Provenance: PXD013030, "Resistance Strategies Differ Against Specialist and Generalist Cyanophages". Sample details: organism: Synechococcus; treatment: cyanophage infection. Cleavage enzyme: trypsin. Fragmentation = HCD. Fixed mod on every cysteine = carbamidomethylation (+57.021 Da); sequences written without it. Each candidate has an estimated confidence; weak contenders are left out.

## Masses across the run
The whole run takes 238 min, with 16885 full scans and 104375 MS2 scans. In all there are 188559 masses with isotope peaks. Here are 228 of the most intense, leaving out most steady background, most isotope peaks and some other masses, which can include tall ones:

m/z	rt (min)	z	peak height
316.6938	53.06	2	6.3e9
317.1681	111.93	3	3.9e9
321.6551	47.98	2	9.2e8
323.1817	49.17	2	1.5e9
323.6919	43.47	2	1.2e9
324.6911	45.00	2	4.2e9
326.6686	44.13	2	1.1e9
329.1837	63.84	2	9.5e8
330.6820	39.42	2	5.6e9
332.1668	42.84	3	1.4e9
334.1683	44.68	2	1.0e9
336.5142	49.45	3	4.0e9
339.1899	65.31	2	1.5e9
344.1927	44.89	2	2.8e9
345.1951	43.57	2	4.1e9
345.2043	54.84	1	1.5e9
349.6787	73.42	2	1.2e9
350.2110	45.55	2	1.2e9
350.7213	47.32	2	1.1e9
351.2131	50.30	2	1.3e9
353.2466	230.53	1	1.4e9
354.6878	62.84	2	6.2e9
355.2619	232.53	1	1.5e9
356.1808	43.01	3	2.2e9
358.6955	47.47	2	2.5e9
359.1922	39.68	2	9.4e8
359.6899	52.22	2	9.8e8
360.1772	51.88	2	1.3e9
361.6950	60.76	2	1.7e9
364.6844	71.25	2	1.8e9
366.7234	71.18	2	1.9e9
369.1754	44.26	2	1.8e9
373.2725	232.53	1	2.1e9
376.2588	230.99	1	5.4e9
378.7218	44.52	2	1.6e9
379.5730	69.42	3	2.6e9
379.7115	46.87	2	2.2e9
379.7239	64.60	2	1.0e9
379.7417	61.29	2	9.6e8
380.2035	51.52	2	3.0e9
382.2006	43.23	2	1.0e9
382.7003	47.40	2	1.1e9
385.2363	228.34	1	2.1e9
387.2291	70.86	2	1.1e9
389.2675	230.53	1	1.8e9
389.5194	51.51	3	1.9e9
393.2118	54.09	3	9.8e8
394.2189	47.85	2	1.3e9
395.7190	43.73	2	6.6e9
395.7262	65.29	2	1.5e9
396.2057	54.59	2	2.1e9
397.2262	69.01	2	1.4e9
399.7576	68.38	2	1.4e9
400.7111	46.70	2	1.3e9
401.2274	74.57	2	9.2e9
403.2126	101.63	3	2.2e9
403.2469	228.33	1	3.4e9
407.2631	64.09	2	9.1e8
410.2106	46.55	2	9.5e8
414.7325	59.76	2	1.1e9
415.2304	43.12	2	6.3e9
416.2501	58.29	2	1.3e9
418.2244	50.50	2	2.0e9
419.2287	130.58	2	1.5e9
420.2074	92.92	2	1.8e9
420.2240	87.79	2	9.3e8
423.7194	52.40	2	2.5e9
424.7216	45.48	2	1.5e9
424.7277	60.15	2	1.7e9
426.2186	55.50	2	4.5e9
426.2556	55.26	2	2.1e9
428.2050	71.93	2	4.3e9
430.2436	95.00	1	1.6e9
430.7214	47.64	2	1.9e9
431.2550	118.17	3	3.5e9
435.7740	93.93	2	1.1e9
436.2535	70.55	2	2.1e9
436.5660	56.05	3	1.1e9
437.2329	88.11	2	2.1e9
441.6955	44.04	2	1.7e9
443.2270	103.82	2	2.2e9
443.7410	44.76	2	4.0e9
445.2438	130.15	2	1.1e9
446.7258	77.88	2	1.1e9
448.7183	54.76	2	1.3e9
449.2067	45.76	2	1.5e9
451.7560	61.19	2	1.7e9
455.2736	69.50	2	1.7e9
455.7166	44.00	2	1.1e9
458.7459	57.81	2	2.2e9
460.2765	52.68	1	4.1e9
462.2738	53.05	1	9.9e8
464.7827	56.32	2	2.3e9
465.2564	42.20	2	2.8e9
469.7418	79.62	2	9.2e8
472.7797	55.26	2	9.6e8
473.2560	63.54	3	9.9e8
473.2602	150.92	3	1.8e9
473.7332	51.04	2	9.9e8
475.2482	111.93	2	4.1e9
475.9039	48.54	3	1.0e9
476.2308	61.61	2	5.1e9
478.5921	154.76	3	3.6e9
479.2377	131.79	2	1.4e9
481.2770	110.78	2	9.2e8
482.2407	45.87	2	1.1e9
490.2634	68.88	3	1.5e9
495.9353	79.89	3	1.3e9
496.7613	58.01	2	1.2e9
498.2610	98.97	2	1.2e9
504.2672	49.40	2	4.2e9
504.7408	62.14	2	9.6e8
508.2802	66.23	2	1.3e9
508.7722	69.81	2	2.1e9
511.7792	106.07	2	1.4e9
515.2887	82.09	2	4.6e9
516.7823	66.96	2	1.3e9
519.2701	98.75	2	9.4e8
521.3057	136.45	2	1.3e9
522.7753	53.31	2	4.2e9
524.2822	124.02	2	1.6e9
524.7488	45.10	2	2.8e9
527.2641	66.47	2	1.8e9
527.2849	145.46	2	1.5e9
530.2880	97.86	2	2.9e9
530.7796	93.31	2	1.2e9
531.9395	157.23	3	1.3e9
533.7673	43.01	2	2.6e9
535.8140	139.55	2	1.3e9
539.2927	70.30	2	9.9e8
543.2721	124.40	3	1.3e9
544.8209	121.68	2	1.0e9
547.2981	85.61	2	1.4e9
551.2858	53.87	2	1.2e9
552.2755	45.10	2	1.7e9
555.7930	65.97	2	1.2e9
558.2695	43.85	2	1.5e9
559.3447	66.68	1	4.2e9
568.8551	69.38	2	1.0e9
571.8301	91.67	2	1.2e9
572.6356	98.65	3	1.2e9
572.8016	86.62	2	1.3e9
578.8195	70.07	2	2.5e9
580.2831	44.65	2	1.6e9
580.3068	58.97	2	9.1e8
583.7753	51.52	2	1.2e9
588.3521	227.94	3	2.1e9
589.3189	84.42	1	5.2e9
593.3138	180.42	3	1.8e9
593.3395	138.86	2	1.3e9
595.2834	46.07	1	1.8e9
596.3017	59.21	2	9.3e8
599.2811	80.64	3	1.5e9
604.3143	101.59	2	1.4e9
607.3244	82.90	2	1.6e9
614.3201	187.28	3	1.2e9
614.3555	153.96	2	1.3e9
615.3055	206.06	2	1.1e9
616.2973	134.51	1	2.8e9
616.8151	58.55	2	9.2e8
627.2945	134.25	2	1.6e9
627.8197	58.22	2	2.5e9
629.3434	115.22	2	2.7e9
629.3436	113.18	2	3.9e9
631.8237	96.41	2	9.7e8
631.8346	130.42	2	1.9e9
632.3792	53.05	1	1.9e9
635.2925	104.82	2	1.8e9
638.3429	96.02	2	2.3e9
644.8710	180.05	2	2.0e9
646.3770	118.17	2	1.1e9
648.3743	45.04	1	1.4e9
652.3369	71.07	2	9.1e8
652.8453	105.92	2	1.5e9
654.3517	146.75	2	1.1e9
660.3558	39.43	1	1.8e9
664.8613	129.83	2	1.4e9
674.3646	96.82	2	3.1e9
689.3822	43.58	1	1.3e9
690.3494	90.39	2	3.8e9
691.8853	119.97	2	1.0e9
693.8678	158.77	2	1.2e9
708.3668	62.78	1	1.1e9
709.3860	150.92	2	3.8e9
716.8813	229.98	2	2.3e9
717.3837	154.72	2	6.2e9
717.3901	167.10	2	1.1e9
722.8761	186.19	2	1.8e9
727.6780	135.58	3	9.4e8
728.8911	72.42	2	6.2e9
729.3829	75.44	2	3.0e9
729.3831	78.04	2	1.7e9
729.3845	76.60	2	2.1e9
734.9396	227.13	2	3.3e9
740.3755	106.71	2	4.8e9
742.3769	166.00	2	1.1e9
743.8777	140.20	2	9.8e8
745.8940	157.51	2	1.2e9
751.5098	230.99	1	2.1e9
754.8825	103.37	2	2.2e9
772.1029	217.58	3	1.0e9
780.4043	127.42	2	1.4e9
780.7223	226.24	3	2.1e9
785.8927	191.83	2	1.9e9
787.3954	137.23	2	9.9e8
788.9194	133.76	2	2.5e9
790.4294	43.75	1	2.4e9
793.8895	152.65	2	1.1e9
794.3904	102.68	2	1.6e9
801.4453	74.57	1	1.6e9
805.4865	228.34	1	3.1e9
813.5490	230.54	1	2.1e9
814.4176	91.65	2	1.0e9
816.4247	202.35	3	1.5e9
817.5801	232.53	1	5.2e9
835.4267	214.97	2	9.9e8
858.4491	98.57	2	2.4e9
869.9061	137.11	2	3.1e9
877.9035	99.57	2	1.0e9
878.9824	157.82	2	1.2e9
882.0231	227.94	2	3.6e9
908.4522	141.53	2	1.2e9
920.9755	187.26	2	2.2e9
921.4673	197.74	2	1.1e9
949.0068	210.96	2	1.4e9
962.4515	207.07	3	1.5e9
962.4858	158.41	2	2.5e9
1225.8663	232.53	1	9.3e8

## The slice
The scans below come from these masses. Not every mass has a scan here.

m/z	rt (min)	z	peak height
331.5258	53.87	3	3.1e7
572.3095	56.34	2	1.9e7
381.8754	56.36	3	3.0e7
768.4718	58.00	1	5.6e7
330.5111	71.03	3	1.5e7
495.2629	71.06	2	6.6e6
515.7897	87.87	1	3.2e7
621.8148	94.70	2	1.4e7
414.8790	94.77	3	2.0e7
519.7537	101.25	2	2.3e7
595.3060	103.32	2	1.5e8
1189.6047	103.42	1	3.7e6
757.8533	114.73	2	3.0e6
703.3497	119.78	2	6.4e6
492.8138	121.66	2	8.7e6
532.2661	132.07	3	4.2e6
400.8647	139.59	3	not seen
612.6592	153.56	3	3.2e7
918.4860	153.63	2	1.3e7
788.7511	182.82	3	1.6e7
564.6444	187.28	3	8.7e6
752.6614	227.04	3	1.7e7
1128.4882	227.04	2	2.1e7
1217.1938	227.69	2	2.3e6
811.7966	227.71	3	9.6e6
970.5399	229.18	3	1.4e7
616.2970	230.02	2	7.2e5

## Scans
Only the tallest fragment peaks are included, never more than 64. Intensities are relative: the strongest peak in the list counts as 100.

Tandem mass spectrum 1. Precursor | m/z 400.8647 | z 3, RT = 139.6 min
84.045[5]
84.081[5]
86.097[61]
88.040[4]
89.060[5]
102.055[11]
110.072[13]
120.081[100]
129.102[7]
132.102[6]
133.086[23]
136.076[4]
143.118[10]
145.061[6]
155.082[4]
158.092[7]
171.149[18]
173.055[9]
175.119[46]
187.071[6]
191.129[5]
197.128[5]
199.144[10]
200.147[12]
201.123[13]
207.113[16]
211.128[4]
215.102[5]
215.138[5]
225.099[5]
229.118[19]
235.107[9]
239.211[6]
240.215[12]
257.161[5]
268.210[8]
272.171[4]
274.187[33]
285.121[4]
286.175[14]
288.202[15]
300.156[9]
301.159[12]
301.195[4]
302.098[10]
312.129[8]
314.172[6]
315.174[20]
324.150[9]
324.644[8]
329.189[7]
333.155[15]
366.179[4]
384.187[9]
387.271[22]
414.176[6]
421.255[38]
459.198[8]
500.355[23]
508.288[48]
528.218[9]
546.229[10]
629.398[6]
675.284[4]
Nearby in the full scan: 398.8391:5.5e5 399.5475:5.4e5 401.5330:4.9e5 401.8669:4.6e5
What it could be:
#1 SSHFSFSFVR (confidence 99%)
Peak annotations:
  110.072 H immonium
  120.081 F immonium
  158.092 y1-NH3
  175.119 y1
  211.128 y3^2
  257.161 y2-NH3
  274.187 y2
  312.129 b3
  421.255 y3
  459.198 b4
  508.288 y4
  528.218 b5-H2O
  546.229 b5
  675.284 b6-H2O

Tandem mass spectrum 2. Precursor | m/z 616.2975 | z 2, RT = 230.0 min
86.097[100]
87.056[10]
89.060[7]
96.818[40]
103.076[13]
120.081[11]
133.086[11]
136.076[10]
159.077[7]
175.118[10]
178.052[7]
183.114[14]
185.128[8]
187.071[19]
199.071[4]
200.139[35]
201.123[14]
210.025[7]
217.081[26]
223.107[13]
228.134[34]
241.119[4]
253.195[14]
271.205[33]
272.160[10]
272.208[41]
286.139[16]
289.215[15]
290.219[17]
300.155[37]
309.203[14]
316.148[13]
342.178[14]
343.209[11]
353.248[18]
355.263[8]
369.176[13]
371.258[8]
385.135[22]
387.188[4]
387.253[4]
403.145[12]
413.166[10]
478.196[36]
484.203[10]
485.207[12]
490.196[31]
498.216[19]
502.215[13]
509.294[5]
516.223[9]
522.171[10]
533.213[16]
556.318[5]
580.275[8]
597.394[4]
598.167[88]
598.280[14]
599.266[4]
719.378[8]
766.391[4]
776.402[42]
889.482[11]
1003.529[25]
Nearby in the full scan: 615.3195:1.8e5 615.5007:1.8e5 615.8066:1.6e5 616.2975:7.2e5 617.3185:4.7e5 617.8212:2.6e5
What it could be: not identified

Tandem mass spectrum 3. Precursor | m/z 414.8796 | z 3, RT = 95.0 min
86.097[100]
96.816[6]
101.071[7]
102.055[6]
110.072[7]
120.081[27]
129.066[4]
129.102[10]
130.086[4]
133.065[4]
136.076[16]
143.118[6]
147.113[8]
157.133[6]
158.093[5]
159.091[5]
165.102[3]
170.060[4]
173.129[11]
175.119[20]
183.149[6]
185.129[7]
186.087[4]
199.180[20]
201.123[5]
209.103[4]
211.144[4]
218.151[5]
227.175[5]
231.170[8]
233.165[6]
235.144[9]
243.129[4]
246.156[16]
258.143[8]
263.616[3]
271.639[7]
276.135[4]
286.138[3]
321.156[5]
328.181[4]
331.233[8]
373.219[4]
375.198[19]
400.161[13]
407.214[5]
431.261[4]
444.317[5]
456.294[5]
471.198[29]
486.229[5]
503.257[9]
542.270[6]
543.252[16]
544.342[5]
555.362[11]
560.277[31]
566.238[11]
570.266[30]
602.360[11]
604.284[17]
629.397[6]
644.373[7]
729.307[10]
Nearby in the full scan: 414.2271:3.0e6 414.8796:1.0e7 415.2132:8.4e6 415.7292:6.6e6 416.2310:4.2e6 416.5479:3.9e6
What it could be:
#1 DFHAVIGQEAR (confidence 99%)
Peak annotations:
  86.097 L/I immonium
  101.071 Q immonium
  102.055 E immonium
  110.072 H immonium
  120.081 F immonium
  158.093 y1-NH3
  175.119 y1
  186.087 int(GQ)
  209.103 int(HA)
  243.129 y4-H2O^2
  246.156 y2
  271.639 y5-H2O^2
  328.181 y6-H2O^2
  375.198 y3
  400.161 b3
  471.198 b4
  486.229 y4-NH3
  503.257 y4
  542.270 y5-H2O
  543.252 y5-NH3
  560.277 y5
  570.266 b5

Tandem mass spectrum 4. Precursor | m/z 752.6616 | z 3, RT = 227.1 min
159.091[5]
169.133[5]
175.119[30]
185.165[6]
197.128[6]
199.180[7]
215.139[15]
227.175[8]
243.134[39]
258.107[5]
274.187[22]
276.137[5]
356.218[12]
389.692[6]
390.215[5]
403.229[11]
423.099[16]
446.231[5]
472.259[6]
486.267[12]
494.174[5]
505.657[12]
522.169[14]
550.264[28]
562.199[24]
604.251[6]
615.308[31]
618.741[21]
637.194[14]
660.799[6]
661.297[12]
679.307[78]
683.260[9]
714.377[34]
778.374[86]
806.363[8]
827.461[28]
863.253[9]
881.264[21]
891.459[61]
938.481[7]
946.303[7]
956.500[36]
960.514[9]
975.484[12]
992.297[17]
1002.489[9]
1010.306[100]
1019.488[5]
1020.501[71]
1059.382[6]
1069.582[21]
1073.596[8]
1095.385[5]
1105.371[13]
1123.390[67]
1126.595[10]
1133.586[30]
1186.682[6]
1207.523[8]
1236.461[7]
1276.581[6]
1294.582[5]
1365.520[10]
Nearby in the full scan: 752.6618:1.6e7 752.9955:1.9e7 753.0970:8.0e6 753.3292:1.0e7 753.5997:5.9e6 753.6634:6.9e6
What it could be:
#1 CDM(ox)VDDEEIIELVEM(ox)EVR (confidence 99%)
Peak annotations:
  175.119 y1
  199.180 int(II-CO)
  215.139 int(EI-CO)
  227.175 int(II)
  243.134 int(EI)
  274.187 y2
  356.218 int(EII)
  389.692 y6^2
  403.229 y3
  423.099 b3
  446.231 y7^2
  486.267 y4-CH4SO
  494.174 a4
  522.169 b4
  550.264 y4
  615.308 y5-CH4SO
  637.194 b5
  661.297 y5-H2O
  679.307 y5
  714.377 y6-CH4SO
  778.374 y6
  827.461 y7-CH4SO
  863.253 b7-H2O
  881.264 b7
  891.459 y7
  946.303 b8-CH4SO
  956.500 y8-CH4SO
  992.297 b8-H2O
  1002.489 y8-H2O
  1010.306 b8
  1020.501 y8
  1069.582 y9-CH4SO
  1105.371 b9-H2O
  1123.390 b9
  1133.586 y9
  1365.520 b11

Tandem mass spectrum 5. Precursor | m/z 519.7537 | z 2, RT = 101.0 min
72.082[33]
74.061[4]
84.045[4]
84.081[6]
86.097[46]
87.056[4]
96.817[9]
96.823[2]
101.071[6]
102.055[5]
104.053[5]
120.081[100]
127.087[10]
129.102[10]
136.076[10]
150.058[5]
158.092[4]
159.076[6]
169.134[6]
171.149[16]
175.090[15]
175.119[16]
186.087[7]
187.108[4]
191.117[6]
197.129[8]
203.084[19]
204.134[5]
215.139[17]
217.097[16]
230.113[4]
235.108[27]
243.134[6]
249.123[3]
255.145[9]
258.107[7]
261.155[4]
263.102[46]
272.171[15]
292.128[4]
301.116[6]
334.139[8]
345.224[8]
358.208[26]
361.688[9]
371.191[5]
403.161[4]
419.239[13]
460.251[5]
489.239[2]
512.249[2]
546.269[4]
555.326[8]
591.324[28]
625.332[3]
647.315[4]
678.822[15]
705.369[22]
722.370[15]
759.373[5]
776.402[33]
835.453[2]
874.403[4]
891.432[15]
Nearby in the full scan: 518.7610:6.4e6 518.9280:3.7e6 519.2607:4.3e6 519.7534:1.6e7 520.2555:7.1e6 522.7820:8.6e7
What it could be:
#1 FDANATFPR (confidence 99%)
Peak annotations:
  74.061 T immonium
  87.056 N immonium
  120.081 F immonium
  158.092 y1-NH3
  175.119 y1
  186.087 int(AN)
  235.108 a2
  249.123 int(TF)
  255.145 y2-NH3
  263.102 b2
  272.171 y2
  301.116 int(DAN)
  334.139 b3
  419.239 y3
  591.324 y5
  705.369 y6
  759.373 y7-NH3
  776.402 y7
  874.403 y8-NH3
  891.432 y8

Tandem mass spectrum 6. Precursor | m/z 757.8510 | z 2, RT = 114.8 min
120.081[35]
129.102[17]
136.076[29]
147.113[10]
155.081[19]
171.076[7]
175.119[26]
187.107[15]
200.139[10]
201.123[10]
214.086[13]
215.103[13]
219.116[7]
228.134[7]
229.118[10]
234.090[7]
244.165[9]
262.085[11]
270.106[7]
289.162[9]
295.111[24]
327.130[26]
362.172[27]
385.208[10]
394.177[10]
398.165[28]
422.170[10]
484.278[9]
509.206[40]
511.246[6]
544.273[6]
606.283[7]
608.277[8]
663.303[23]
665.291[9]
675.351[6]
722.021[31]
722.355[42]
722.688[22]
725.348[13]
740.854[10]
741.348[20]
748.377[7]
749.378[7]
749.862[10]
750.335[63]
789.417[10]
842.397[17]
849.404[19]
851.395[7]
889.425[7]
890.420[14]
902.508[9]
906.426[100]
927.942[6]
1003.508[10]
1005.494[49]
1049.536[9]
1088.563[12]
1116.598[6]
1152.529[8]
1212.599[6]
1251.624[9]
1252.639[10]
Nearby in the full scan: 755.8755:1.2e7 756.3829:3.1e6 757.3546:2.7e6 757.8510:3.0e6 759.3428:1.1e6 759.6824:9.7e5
What it could be:
#1 DVFM(ox)VGVSGSTENR via the M+1 peak (confidence 99%)
Peak annotations:
  120.081 F immonium
  175.119 y1
  187.107 a2
  215.103 b2
  289.162 y2
  295.111 int(FM(ox))
  362.172 b3
  394.177 int(VFM(ox))
  509.206 b4
  544.273 b5-CH4SO
  606.283 y5
  608.277 b5
  663.303 y6
  665.291 b6
  725.348 p-CH4SO^2
  750.335 y7
  849.404 y8
  851.395 b8
  906.426 y9
  1005.494 y10
  1152.529 y11

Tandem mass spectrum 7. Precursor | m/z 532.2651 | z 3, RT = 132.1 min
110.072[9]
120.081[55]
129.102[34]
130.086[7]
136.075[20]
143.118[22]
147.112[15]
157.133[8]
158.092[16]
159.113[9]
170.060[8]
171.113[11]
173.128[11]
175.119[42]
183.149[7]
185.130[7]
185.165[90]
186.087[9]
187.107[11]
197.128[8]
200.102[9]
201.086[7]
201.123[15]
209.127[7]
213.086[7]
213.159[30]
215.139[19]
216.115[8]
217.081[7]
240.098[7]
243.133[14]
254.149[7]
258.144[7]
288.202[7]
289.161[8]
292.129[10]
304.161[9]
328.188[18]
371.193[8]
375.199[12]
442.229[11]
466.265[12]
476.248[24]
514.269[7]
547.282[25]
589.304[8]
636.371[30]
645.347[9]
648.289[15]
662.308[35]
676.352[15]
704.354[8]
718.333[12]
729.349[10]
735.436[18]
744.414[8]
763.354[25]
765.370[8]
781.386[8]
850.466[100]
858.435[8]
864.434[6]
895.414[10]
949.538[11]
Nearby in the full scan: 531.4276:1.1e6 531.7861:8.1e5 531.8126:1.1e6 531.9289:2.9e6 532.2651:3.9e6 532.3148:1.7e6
What it could be:
#1 LEQAFELTDATAER via the M+1 peak (confidence 99%)
Peak annotations:
  120.081 F immonium
  158.092 y1-NH3
  175.119 y1
  215.139 a2
  243.133 b2
  304.161 y2
  371.193 b3
  375.199 y3
  442.229 b4
  476.248 y4
  547.282 y5
  589.304 b5
  662.308 y6
  718.333 b6
  763.354 y7
  858.435 y8-H2O

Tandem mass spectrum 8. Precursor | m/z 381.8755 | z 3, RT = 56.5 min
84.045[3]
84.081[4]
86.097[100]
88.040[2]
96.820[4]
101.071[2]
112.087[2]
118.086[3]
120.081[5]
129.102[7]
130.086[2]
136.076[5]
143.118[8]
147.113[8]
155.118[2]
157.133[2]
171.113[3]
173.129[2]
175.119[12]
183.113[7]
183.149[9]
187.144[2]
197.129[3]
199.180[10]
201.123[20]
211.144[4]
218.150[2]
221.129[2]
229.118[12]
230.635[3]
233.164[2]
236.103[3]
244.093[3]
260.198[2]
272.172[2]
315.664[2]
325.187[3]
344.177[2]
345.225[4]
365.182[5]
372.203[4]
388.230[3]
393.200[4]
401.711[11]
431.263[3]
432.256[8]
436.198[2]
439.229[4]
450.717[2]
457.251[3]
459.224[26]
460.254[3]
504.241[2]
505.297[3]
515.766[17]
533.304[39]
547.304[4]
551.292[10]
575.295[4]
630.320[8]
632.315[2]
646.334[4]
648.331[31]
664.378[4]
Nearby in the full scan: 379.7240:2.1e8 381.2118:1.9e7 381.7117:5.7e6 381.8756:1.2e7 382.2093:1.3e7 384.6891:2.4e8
What it could be:
#1 LIDQVDRER (confidence 90%)
Peak annotations:
  84.045 E-H2O immonium
  86.097 L/I immonium
  88.040 D immonium
  101.071 Q immonium
  112.087 R-NH3 immonium
  175.119 y1
  199.180 a2
  201.123 int(ID-CO)
  229.118 int(ID)
  230.635 y3^2
  244.093 int(DQ)
  393.200 y6-NH3^2
  401.711 y6^2
  459.224 y7^2
  515.766 y8^2

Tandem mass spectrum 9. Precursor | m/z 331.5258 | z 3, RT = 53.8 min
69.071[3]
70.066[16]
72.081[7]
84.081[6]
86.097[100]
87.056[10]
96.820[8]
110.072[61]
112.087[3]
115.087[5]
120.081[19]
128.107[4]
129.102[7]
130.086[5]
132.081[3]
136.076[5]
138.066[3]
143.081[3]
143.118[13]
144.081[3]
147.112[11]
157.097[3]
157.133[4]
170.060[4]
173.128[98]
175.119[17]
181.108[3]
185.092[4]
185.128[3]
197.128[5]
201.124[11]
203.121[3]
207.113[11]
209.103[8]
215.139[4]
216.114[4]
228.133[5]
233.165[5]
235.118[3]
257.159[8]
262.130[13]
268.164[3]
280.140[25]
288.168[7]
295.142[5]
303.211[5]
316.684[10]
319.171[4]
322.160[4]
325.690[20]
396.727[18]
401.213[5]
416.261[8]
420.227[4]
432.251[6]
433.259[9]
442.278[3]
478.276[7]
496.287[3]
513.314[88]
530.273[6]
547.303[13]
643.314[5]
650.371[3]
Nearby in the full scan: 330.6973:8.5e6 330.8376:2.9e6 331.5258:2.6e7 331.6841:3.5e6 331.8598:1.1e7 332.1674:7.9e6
What it could be:
#1 SLAAHPGLAR (confidence 99%)
Peak annotations:
  70.066 P immonium
  86.097 L/I immonium
  110.072 H immonium
  112.087 R-NH3 immonium
  115.087 int(AA-CO)
  143.081 int(AA)
  157.133 int(LA-CO)
  173.128 a2
  175.119 y1
  181.108 int(AH-CO)
  185.128 int(LA)
  201.124 b2
  209.103 int(AH)
  235.118 int(HP)
  257.159 y5^2
  268.164 int(PGL)
  280.140 int(AAH)
  325.690 y6^2
  396.727 y8^2
  416.261 y4
  496.287 y5-NH3
  513.314 y5
  650.371 y6

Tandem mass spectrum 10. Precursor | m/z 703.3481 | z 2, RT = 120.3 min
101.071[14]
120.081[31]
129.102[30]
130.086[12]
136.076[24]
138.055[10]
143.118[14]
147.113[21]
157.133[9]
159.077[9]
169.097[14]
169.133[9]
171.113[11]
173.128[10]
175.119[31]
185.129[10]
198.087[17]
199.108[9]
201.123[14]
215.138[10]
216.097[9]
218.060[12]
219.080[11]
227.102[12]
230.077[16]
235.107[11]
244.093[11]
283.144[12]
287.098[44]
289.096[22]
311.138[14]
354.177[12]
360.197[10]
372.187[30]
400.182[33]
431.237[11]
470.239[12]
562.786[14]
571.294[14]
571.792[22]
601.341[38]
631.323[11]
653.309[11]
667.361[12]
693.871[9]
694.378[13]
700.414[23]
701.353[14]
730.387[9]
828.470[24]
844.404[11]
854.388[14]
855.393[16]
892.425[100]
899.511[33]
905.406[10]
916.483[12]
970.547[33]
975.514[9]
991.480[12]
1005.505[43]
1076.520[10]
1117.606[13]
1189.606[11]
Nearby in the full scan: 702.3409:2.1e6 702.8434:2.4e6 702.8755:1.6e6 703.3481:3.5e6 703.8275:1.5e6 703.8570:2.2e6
What it could be:
#1 GCAFAAQVGIAGGAR (confidence 90%)
Peak annotations:
  101.071 Q immonium
  120.081 F immonium
  175.119 y1
  218.060 b2
  289.096 b3
  360.197 y4
  431.237 y5
  601.341 y7
  700.414 y8
  828.470 y9
  899.511 y10
  970.547 y11
  1117.606 y12

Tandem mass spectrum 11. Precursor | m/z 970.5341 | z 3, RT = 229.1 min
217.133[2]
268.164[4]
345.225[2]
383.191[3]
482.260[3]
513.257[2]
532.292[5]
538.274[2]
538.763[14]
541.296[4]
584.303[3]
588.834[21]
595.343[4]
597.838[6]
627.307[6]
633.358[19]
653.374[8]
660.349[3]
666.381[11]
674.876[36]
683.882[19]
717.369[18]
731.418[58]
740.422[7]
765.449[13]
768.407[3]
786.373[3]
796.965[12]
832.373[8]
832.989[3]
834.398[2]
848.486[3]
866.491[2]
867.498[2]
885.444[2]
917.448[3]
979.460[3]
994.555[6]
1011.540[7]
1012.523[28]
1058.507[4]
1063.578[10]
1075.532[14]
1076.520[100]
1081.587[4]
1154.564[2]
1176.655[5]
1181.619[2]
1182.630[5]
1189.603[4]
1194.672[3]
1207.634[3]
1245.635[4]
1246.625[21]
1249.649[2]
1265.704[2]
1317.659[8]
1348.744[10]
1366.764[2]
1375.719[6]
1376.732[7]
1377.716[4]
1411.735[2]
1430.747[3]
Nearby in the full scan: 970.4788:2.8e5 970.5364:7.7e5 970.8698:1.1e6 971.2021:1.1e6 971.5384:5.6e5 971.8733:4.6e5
What it could be:
#1 VPADVLAVTGASIATLLAGIPFN(deam)GPM(ox)AAVR (confidence 85%)
#2 PVADVLAVTGASIATLLAGIPFN(deam)GPM(ox)AAVR (confidence 5%)
The order of two neighbouring residues is in doubt.
Peak annotations under the best match:
  268.164 b3
  345.225 y3
  383.191 b4
  482.260 b5
  538.763 y10^2
  595.343 b6
  653.374 y7-CH4SO
  660.349 y6
  666.381 b7
  717.369 y7
  765.449 b8
  848.486 b9-H2O
  866.491 b9
  867.498 b9 isotope
  979.460 y9
  994.555 b11
  1012.523 y10-CH4SO
  1063.578 b12-H2O
  1076.520 y10
  1081.587 b12
  1176.655 b13-H2O
  1182.630 y12-CH4SO
  1189.603 y11
  1194.672 b13
  1246.625 y12
  1265.704 b14
  1317.659 y13
  1348.744 b15-H2O
  1366.764 b15
  1430.747 y14

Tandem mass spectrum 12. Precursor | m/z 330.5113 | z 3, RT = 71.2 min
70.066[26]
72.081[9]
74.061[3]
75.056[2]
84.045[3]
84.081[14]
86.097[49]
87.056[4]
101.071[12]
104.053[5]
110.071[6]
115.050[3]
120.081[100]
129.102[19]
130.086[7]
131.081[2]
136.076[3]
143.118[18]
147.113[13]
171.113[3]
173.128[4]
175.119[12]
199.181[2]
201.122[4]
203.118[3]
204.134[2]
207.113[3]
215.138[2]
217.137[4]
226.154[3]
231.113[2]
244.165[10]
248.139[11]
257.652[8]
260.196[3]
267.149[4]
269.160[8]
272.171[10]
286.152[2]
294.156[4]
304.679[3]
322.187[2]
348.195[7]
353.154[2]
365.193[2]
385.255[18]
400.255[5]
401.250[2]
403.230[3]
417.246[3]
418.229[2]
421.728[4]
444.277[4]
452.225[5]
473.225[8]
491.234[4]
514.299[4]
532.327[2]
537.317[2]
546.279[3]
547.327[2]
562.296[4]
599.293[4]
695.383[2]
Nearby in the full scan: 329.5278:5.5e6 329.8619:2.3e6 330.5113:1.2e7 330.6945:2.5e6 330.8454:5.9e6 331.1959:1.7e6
What it could be:
#1 FFSAHGVPK (confidence 99%)
Peak annotations:
  70.066 P immonium
  72.081 V immonium
  74.061 y1^2
  84.081 K-NH3 immonium
  110.071 H immonium
  120.081 F immonium
  129.102 y1-H2O
  130.086 y1-NH3
  147.113 y1
  226.154 y2-H2O
  244.165 y2
  267.149 a2
  269.160 y5^2
  294.156 int(HGV)
  304.679 y6^2
  348.195 y7^2
  353.154 int(SAHG)
  365.193 int(AHGV)
  400.255 y4
  421.728 y8^2
  537.317 y5
  695.383 y7

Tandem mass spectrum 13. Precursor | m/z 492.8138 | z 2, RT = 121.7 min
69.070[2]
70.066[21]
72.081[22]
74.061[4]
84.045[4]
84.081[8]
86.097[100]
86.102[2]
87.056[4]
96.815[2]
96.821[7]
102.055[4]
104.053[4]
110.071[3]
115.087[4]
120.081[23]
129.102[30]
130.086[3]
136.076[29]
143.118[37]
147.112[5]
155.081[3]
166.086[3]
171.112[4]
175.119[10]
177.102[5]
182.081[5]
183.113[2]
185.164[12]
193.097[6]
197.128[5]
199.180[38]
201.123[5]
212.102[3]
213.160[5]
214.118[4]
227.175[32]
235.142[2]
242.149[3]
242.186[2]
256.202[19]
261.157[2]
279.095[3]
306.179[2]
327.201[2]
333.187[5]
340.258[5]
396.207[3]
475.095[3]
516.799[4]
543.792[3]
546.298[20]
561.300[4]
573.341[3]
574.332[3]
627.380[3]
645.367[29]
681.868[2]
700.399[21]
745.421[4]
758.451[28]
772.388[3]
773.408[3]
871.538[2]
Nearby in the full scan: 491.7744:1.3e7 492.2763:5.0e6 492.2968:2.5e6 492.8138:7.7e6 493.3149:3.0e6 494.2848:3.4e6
What it could be:
#1 LLIVNVASR (confidence 99%)
Peak annotations:
  72.081 V immonium
  86.097 L/I immonium
  87.056 N immonium
  143.118 int(VA-CO)
  171.112 int(VA)
  175.119 y1
  185.164 int(IV-CO)
  199.180 a2
  213.160 int(IV)
  214.118 int(VN)
  227.175 b2
  327.201 int(IVN)
  333.187 y3
  340.258 b3
  546.298 y5
  645.367 y6
  758.451 y7
  871.538 y8

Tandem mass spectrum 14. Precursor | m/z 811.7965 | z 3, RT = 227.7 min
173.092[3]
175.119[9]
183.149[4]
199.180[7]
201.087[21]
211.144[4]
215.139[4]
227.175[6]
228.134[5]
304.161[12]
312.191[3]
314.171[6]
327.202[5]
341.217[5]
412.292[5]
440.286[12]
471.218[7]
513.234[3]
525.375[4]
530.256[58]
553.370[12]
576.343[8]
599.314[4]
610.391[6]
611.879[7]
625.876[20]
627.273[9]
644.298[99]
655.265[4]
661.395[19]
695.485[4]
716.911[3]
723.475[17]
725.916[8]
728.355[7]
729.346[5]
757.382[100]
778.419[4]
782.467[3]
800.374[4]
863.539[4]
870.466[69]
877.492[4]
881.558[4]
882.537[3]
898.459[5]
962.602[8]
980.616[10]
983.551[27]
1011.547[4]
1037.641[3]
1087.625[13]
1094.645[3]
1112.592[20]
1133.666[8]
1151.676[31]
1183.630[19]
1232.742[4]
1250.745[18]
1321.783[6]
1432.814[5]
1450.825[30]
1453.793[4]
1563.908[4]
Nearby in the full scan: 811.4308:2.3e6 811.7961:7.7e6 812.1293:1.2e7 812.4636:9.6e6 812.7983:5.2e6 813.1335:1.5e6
What it could be:
#1 IGVGLLGLGTVGGGVAEILLNPEER (confidence 99%)
Peak annotations:
  173.092 int(AE-CO)
  175.119 y1
  199.180 int(LL-CO)
  201.087 int(AE)
  227.175 int(LL)
  228.134 int(LN)
  304.161 y2
  314.171 int(AEI)
  327.202 b4
  341.217 int(LLN)
  412.292 a5
  440.286 b5
  513.234 y4-NH3
  525.375 a6
  530.256 y4
  553.370 b6
  610.391 b7
  627.273 y5-NH3
  644.298 y5
  723.475 b8
  757.382 y6
  863.539 b10-H2O
  870.466 y7
  962.602 b11-H2O
  980.616 b11
  983.551 y8
  1037.641 b12
  1094.645 b13
  1112.592 y9
  1133.666 b14-H2O
  1151.676 b14
  1183.630 y10
  1232.742 b15-H2O
  1250.745 b15
  1321.783 b16
  1432.814 b17-H2O
  1450.825 b17
  1563.908 b18

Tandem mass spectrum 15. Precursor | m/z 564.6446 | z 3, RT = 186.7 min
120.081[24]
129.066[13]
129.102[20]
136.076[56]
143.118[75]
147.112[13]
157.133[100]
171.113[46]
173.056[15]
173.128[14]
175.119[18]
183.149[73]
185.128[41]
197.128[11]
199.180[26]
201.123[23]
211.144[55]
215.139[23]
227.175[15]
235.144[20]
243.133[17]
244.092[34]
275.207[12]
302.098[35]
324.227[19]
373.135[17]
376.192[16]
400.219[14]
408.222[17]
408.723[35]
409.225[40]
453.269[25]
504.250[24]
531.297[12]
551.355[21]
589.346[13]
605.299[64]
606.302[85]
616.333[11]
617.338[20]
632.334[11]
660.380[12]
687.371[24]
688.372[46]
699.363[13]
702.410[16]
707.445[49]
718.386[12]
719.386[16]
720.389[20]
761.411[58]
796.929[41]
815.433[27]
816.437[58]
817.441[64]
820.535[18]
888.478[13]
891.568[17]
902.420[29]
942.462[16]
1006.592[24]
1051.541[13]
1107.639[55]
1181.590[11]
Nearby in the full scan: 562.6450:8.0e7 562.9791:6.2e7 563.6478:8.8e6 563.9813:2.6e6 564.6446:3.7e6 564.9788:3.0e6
What it could be:
#1 VAGDEITDAIGVYLKK (confidence 99%)
Peak annotations:
  129.102 y1-H2O
  136.076 Y immonium
  143.118 a2
  147.112 y1
  171.113 b2
  244.092 int(AGD)
  275.207 y2
  302.098 int(GDE)
  373.135 int(AGDE)
  551.355 y4
  707.445 y6
  761.411 y14^2
  796.929 y15^2
  820.535 y7
  891.568 y8
  1006.592 y9
  1107.639 y10

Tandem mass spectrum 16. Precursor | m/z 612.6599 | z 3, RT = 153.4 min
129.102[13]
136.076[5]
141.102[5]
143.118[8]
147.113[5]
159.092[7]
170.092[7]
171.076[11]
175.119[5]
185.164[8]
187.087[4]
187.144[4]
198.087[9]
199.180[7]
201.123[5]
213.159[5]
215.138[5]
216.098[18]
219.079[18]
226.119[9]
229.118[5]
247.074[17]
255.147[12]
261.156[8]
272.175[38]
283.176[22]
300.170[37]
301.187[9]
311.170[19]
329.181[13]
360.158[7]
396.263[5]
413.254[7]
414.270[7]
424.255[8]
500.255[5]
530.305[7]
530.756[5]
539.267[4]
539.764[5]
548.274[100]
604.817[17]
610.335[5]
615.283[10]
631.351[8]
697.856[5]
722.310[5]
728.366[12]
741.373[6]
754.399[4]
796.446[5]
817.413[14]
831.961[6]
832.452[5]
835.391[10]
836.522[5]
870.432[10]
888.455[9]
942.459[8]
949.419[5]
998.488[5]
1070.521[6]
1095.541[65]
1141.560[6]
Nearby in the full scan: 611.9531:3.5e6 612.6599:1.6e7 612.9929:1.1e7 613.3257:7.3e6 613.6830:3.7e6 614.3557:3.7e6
What it could be:
#1 GGTLLWIPQETHEINK (confidence 99%)
Peak annotations:
  129.102 y1-H2O
  147.113 y1
  159.092 W immonium
  187.144 int(TL-CO)
  198.087 b3-H2O
  215.138 int(TL)
  216.098 b3
  226.119 int(PQ)
  261.156 y2
  272.175 int(LW-CO)
  300.170 int(LW)
  301.187 a4
  311.170 b4-H2O
  329.181 b4
  413.254 int(LLW)
  424.255 b5-H2O
  539.267 y9-H2O^2
  539.764 y9-NH3^2
  548.274 y9^2
  604.817 y10^2
  610.335 b6-H2O
  697.856 y11^2
  722.310 int(PQETHE)
  754.399 y12^2
  870.432 y7
  998.488 y8
  1095.541 y9
Likely interfering peptide: VKPGNLVGAIAGETGLQGR, 3+, precursor 613.01. Ions: y1 175.119, y5 530.305, y6 631.351, y8 817.413, y9 888.455

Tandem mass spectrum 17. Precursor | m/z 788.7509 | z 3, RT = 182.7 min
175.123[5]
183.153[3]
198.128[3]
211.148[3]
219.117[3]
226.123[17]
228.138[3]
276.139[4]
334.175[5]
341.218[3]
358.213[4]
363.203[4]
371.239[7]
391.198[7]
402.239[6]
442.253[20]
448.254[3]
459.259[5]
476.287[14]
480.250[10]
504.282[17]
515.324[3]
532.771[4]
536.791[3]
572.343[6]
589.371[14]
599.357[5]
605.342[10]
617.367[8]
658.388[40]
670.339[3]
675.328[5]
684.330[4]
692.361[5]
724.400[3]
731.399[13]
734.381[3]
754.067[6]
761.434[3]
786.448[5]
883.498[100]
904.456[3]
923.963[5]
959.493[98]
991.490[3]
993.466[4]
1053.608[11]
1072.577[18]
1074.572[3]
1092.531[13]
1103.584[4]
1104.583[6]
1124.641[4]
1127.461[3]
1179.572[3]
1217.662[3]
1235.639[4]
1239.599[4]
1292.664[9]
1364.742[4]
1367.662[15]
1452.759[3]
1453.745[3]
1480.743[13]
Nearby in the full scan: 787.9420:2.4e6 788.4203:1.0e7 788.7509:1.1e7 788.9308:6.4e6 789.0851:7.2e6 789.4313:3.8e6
What it could be:
#1 TSPVLHN(deam)GEGVFAGLPQPLTATR via the M+1 peak (confidence 85%)
#2 something else (confidence 15%)
Peak annotations:
  442.253 y8^2
  448.254 y4
  658.388 y6
  675.328 b14-H2O^2
  684.330 b14^2
  786.448 y7
  883.498 y8
  993.466 b10
  1053.608 y10
  1092.531 b11
  1124.641 y11
  1239.599 b12
  1367.662 b14
  1480.743 b15

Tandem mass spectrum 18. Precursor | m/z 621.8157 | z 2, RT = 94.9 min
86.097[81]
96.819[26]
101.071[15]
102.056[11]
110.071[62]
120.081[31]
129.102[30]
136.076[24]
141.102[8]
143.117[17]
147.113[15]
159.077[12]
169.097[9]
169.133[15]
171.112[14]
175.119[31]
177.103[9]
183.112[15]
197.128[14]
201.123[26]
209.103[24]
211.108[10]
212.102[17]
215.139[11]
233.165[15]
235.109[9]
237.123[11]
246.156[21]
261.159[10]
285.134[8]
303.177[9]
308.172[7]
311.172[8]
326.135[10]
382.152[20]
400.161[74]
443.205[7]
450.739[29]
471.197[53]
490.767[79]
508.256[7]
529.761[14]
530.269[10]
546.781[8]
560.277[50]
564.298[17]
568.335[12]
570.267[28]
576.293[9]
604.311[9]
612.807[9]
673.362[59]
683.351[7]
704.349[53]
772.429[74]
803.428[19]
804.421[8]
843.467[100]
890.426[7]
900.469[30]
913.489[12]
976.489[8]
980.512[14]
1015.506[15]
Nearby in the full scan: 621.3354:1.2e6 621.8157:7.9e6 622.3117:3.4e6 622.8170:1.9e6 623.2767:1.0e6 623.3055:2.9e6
Same neutral mass as scan 3, at another charge and at about the same time. Recurring here: scan 3's b3, b4, b5, y1, y2 and y5.
What it could be:
#1 DFHAVIGQEAR (confidence 99%)
Peak annotations:
  86.097 L/I immonium
  101.071 Q immonium
  102.056 E immonium
  110.071 H immonium
  120.081 F immonium
  143.117 int(AV-CO)
  171.112 int(AV)
  175.119 y1
  209.103 int(HA)
  235.109 a2
  246.156 y2
  285.134 int(FH)
  308.172 int(HAV)
  382.152 b3-H2O
  400.161 b3
  443.205 a4
  471.197 b4
  490.767 y9^2
  560.277 y5
  564.298 y10^2
  570.267 b5
  612.807 p-H2O^2
  673.362 y6
  683.351 b6
  772.429 y7
  843.467 y8

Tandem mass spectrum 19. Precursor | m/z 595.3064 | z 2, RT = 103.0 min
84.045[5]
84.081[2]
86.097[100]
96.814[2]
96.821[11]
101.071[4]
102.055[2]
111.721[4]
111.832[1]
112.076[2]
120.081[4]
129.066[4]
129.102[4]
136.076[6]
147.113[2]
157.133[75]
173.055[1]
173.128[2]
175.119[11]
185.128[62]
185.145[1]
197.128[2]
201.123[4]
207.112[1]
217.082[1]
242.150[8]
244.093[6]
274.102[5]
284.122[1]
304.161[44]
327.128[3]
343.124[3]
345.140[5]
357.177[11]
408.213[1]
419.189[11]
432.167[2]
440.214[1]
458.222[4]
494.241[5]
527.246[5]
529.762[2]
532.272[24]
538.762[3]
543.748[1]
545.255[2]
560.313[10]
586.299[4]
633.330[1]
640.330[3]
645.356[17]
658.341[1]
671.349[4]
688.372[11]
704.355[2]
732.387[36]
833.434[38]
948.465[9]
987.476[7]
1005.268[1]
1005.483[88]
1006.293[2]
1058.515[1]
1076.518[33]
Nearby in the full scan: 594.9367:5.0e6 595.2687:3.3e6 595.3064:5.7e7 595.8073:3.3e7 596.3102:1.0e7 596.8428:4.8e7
What it could be:
#1 LAGDTSILDER (confidence 99%)
Peak annotations:
  84.045 E-H2O immonium
  86.097 L/I immonium
  101.071 int(AG-CO)
  102.055 E immonium
  129.066 int(AG)
  157.133 a2
  173.055 int(GD)
  173.128 int(SI-CO)
  175.119 y1
  185.128 b2
  201.123 int(SI)
  217.082 int(DT)
  242.150 b3
  244.093 int(AGD)
  274.102 int(GDT)
  304.161 y2
  345.140 int(AGDT)
  357.177 b4
  408.213 y7-H2O^2
  419.189 y3
  440.214 b5-H2O
  458.222 b5
  494.241 y9-H2O^2
  527.246 b6-H2O
  529.762 y10-H2O^2
  532.272 y4
  538.762 y10^2
  545.255 b6
  586.299 p-H2O^2
  640.330 b7-H2O
  645.356 y5
  658.341 b7
  732.387 y6
  833.434 y7
  948.465 y8
  987.476 y9-H2O
  1005.483 y9
  1058.515 y10-H2O
  1076.518 y10

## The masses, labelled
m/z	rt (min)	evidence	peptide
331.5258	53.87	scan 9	SLAAHPGLAR
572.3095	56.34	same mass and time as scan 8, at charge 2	LIDQVDRER
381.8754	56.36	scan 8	LIDQVDRER
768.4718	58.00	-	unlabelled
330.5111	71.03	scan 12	FFSAHGVPK
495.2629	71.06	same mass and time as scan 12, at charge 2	FFSAHGVPK
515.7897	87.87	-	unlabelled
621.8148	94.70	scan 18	DFHAVIGQEAR
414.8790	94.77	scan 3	DFHAVIGQEAR
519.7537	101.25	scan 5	FDANATFPR
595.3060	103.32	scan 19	LAGDTSILDER
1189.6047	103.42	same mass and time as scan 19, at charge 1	LAGDTSILDER
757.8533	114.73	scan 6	DVFM(ox)VGVSGSTENR via the M+1 peak
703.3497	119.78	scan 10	GCAFAAQVGIAGGAR
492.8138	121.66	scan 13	LLIVNVASR
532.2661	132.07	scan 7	LEQAFELTDATAER via the M+1 peak
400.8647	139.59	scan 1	SSHFSFSFVR
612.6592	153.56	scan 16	GGTLLWIPQETHEINK
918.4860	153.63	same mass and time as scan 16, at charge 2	GGTLLWIPQETHEINK
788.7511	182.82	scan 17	TSPVLHN(deam)GEGVFAGLPQPLTATR via the M+1 peak
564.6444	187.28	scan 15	VAGDEITDAIGVYLKK
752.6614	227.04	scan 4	CDM(ox)VDDEEIIELVEM(ox)EVR
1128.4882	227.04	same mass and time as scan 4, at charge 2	CDM(ox)VDDEEIIELVEM(ox)EVR
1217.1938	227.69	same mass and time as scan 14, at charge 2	IGVGLLGLGTVGGGVAEILLNPEER
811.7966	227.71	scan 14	IGVGLLGLGTVGGGVAEILLNPEER
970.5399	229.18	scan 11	VPADVLAVTGASIATLLAGIPFN(deam)GPM(ox)AAVR
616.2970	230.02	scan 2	unlabelled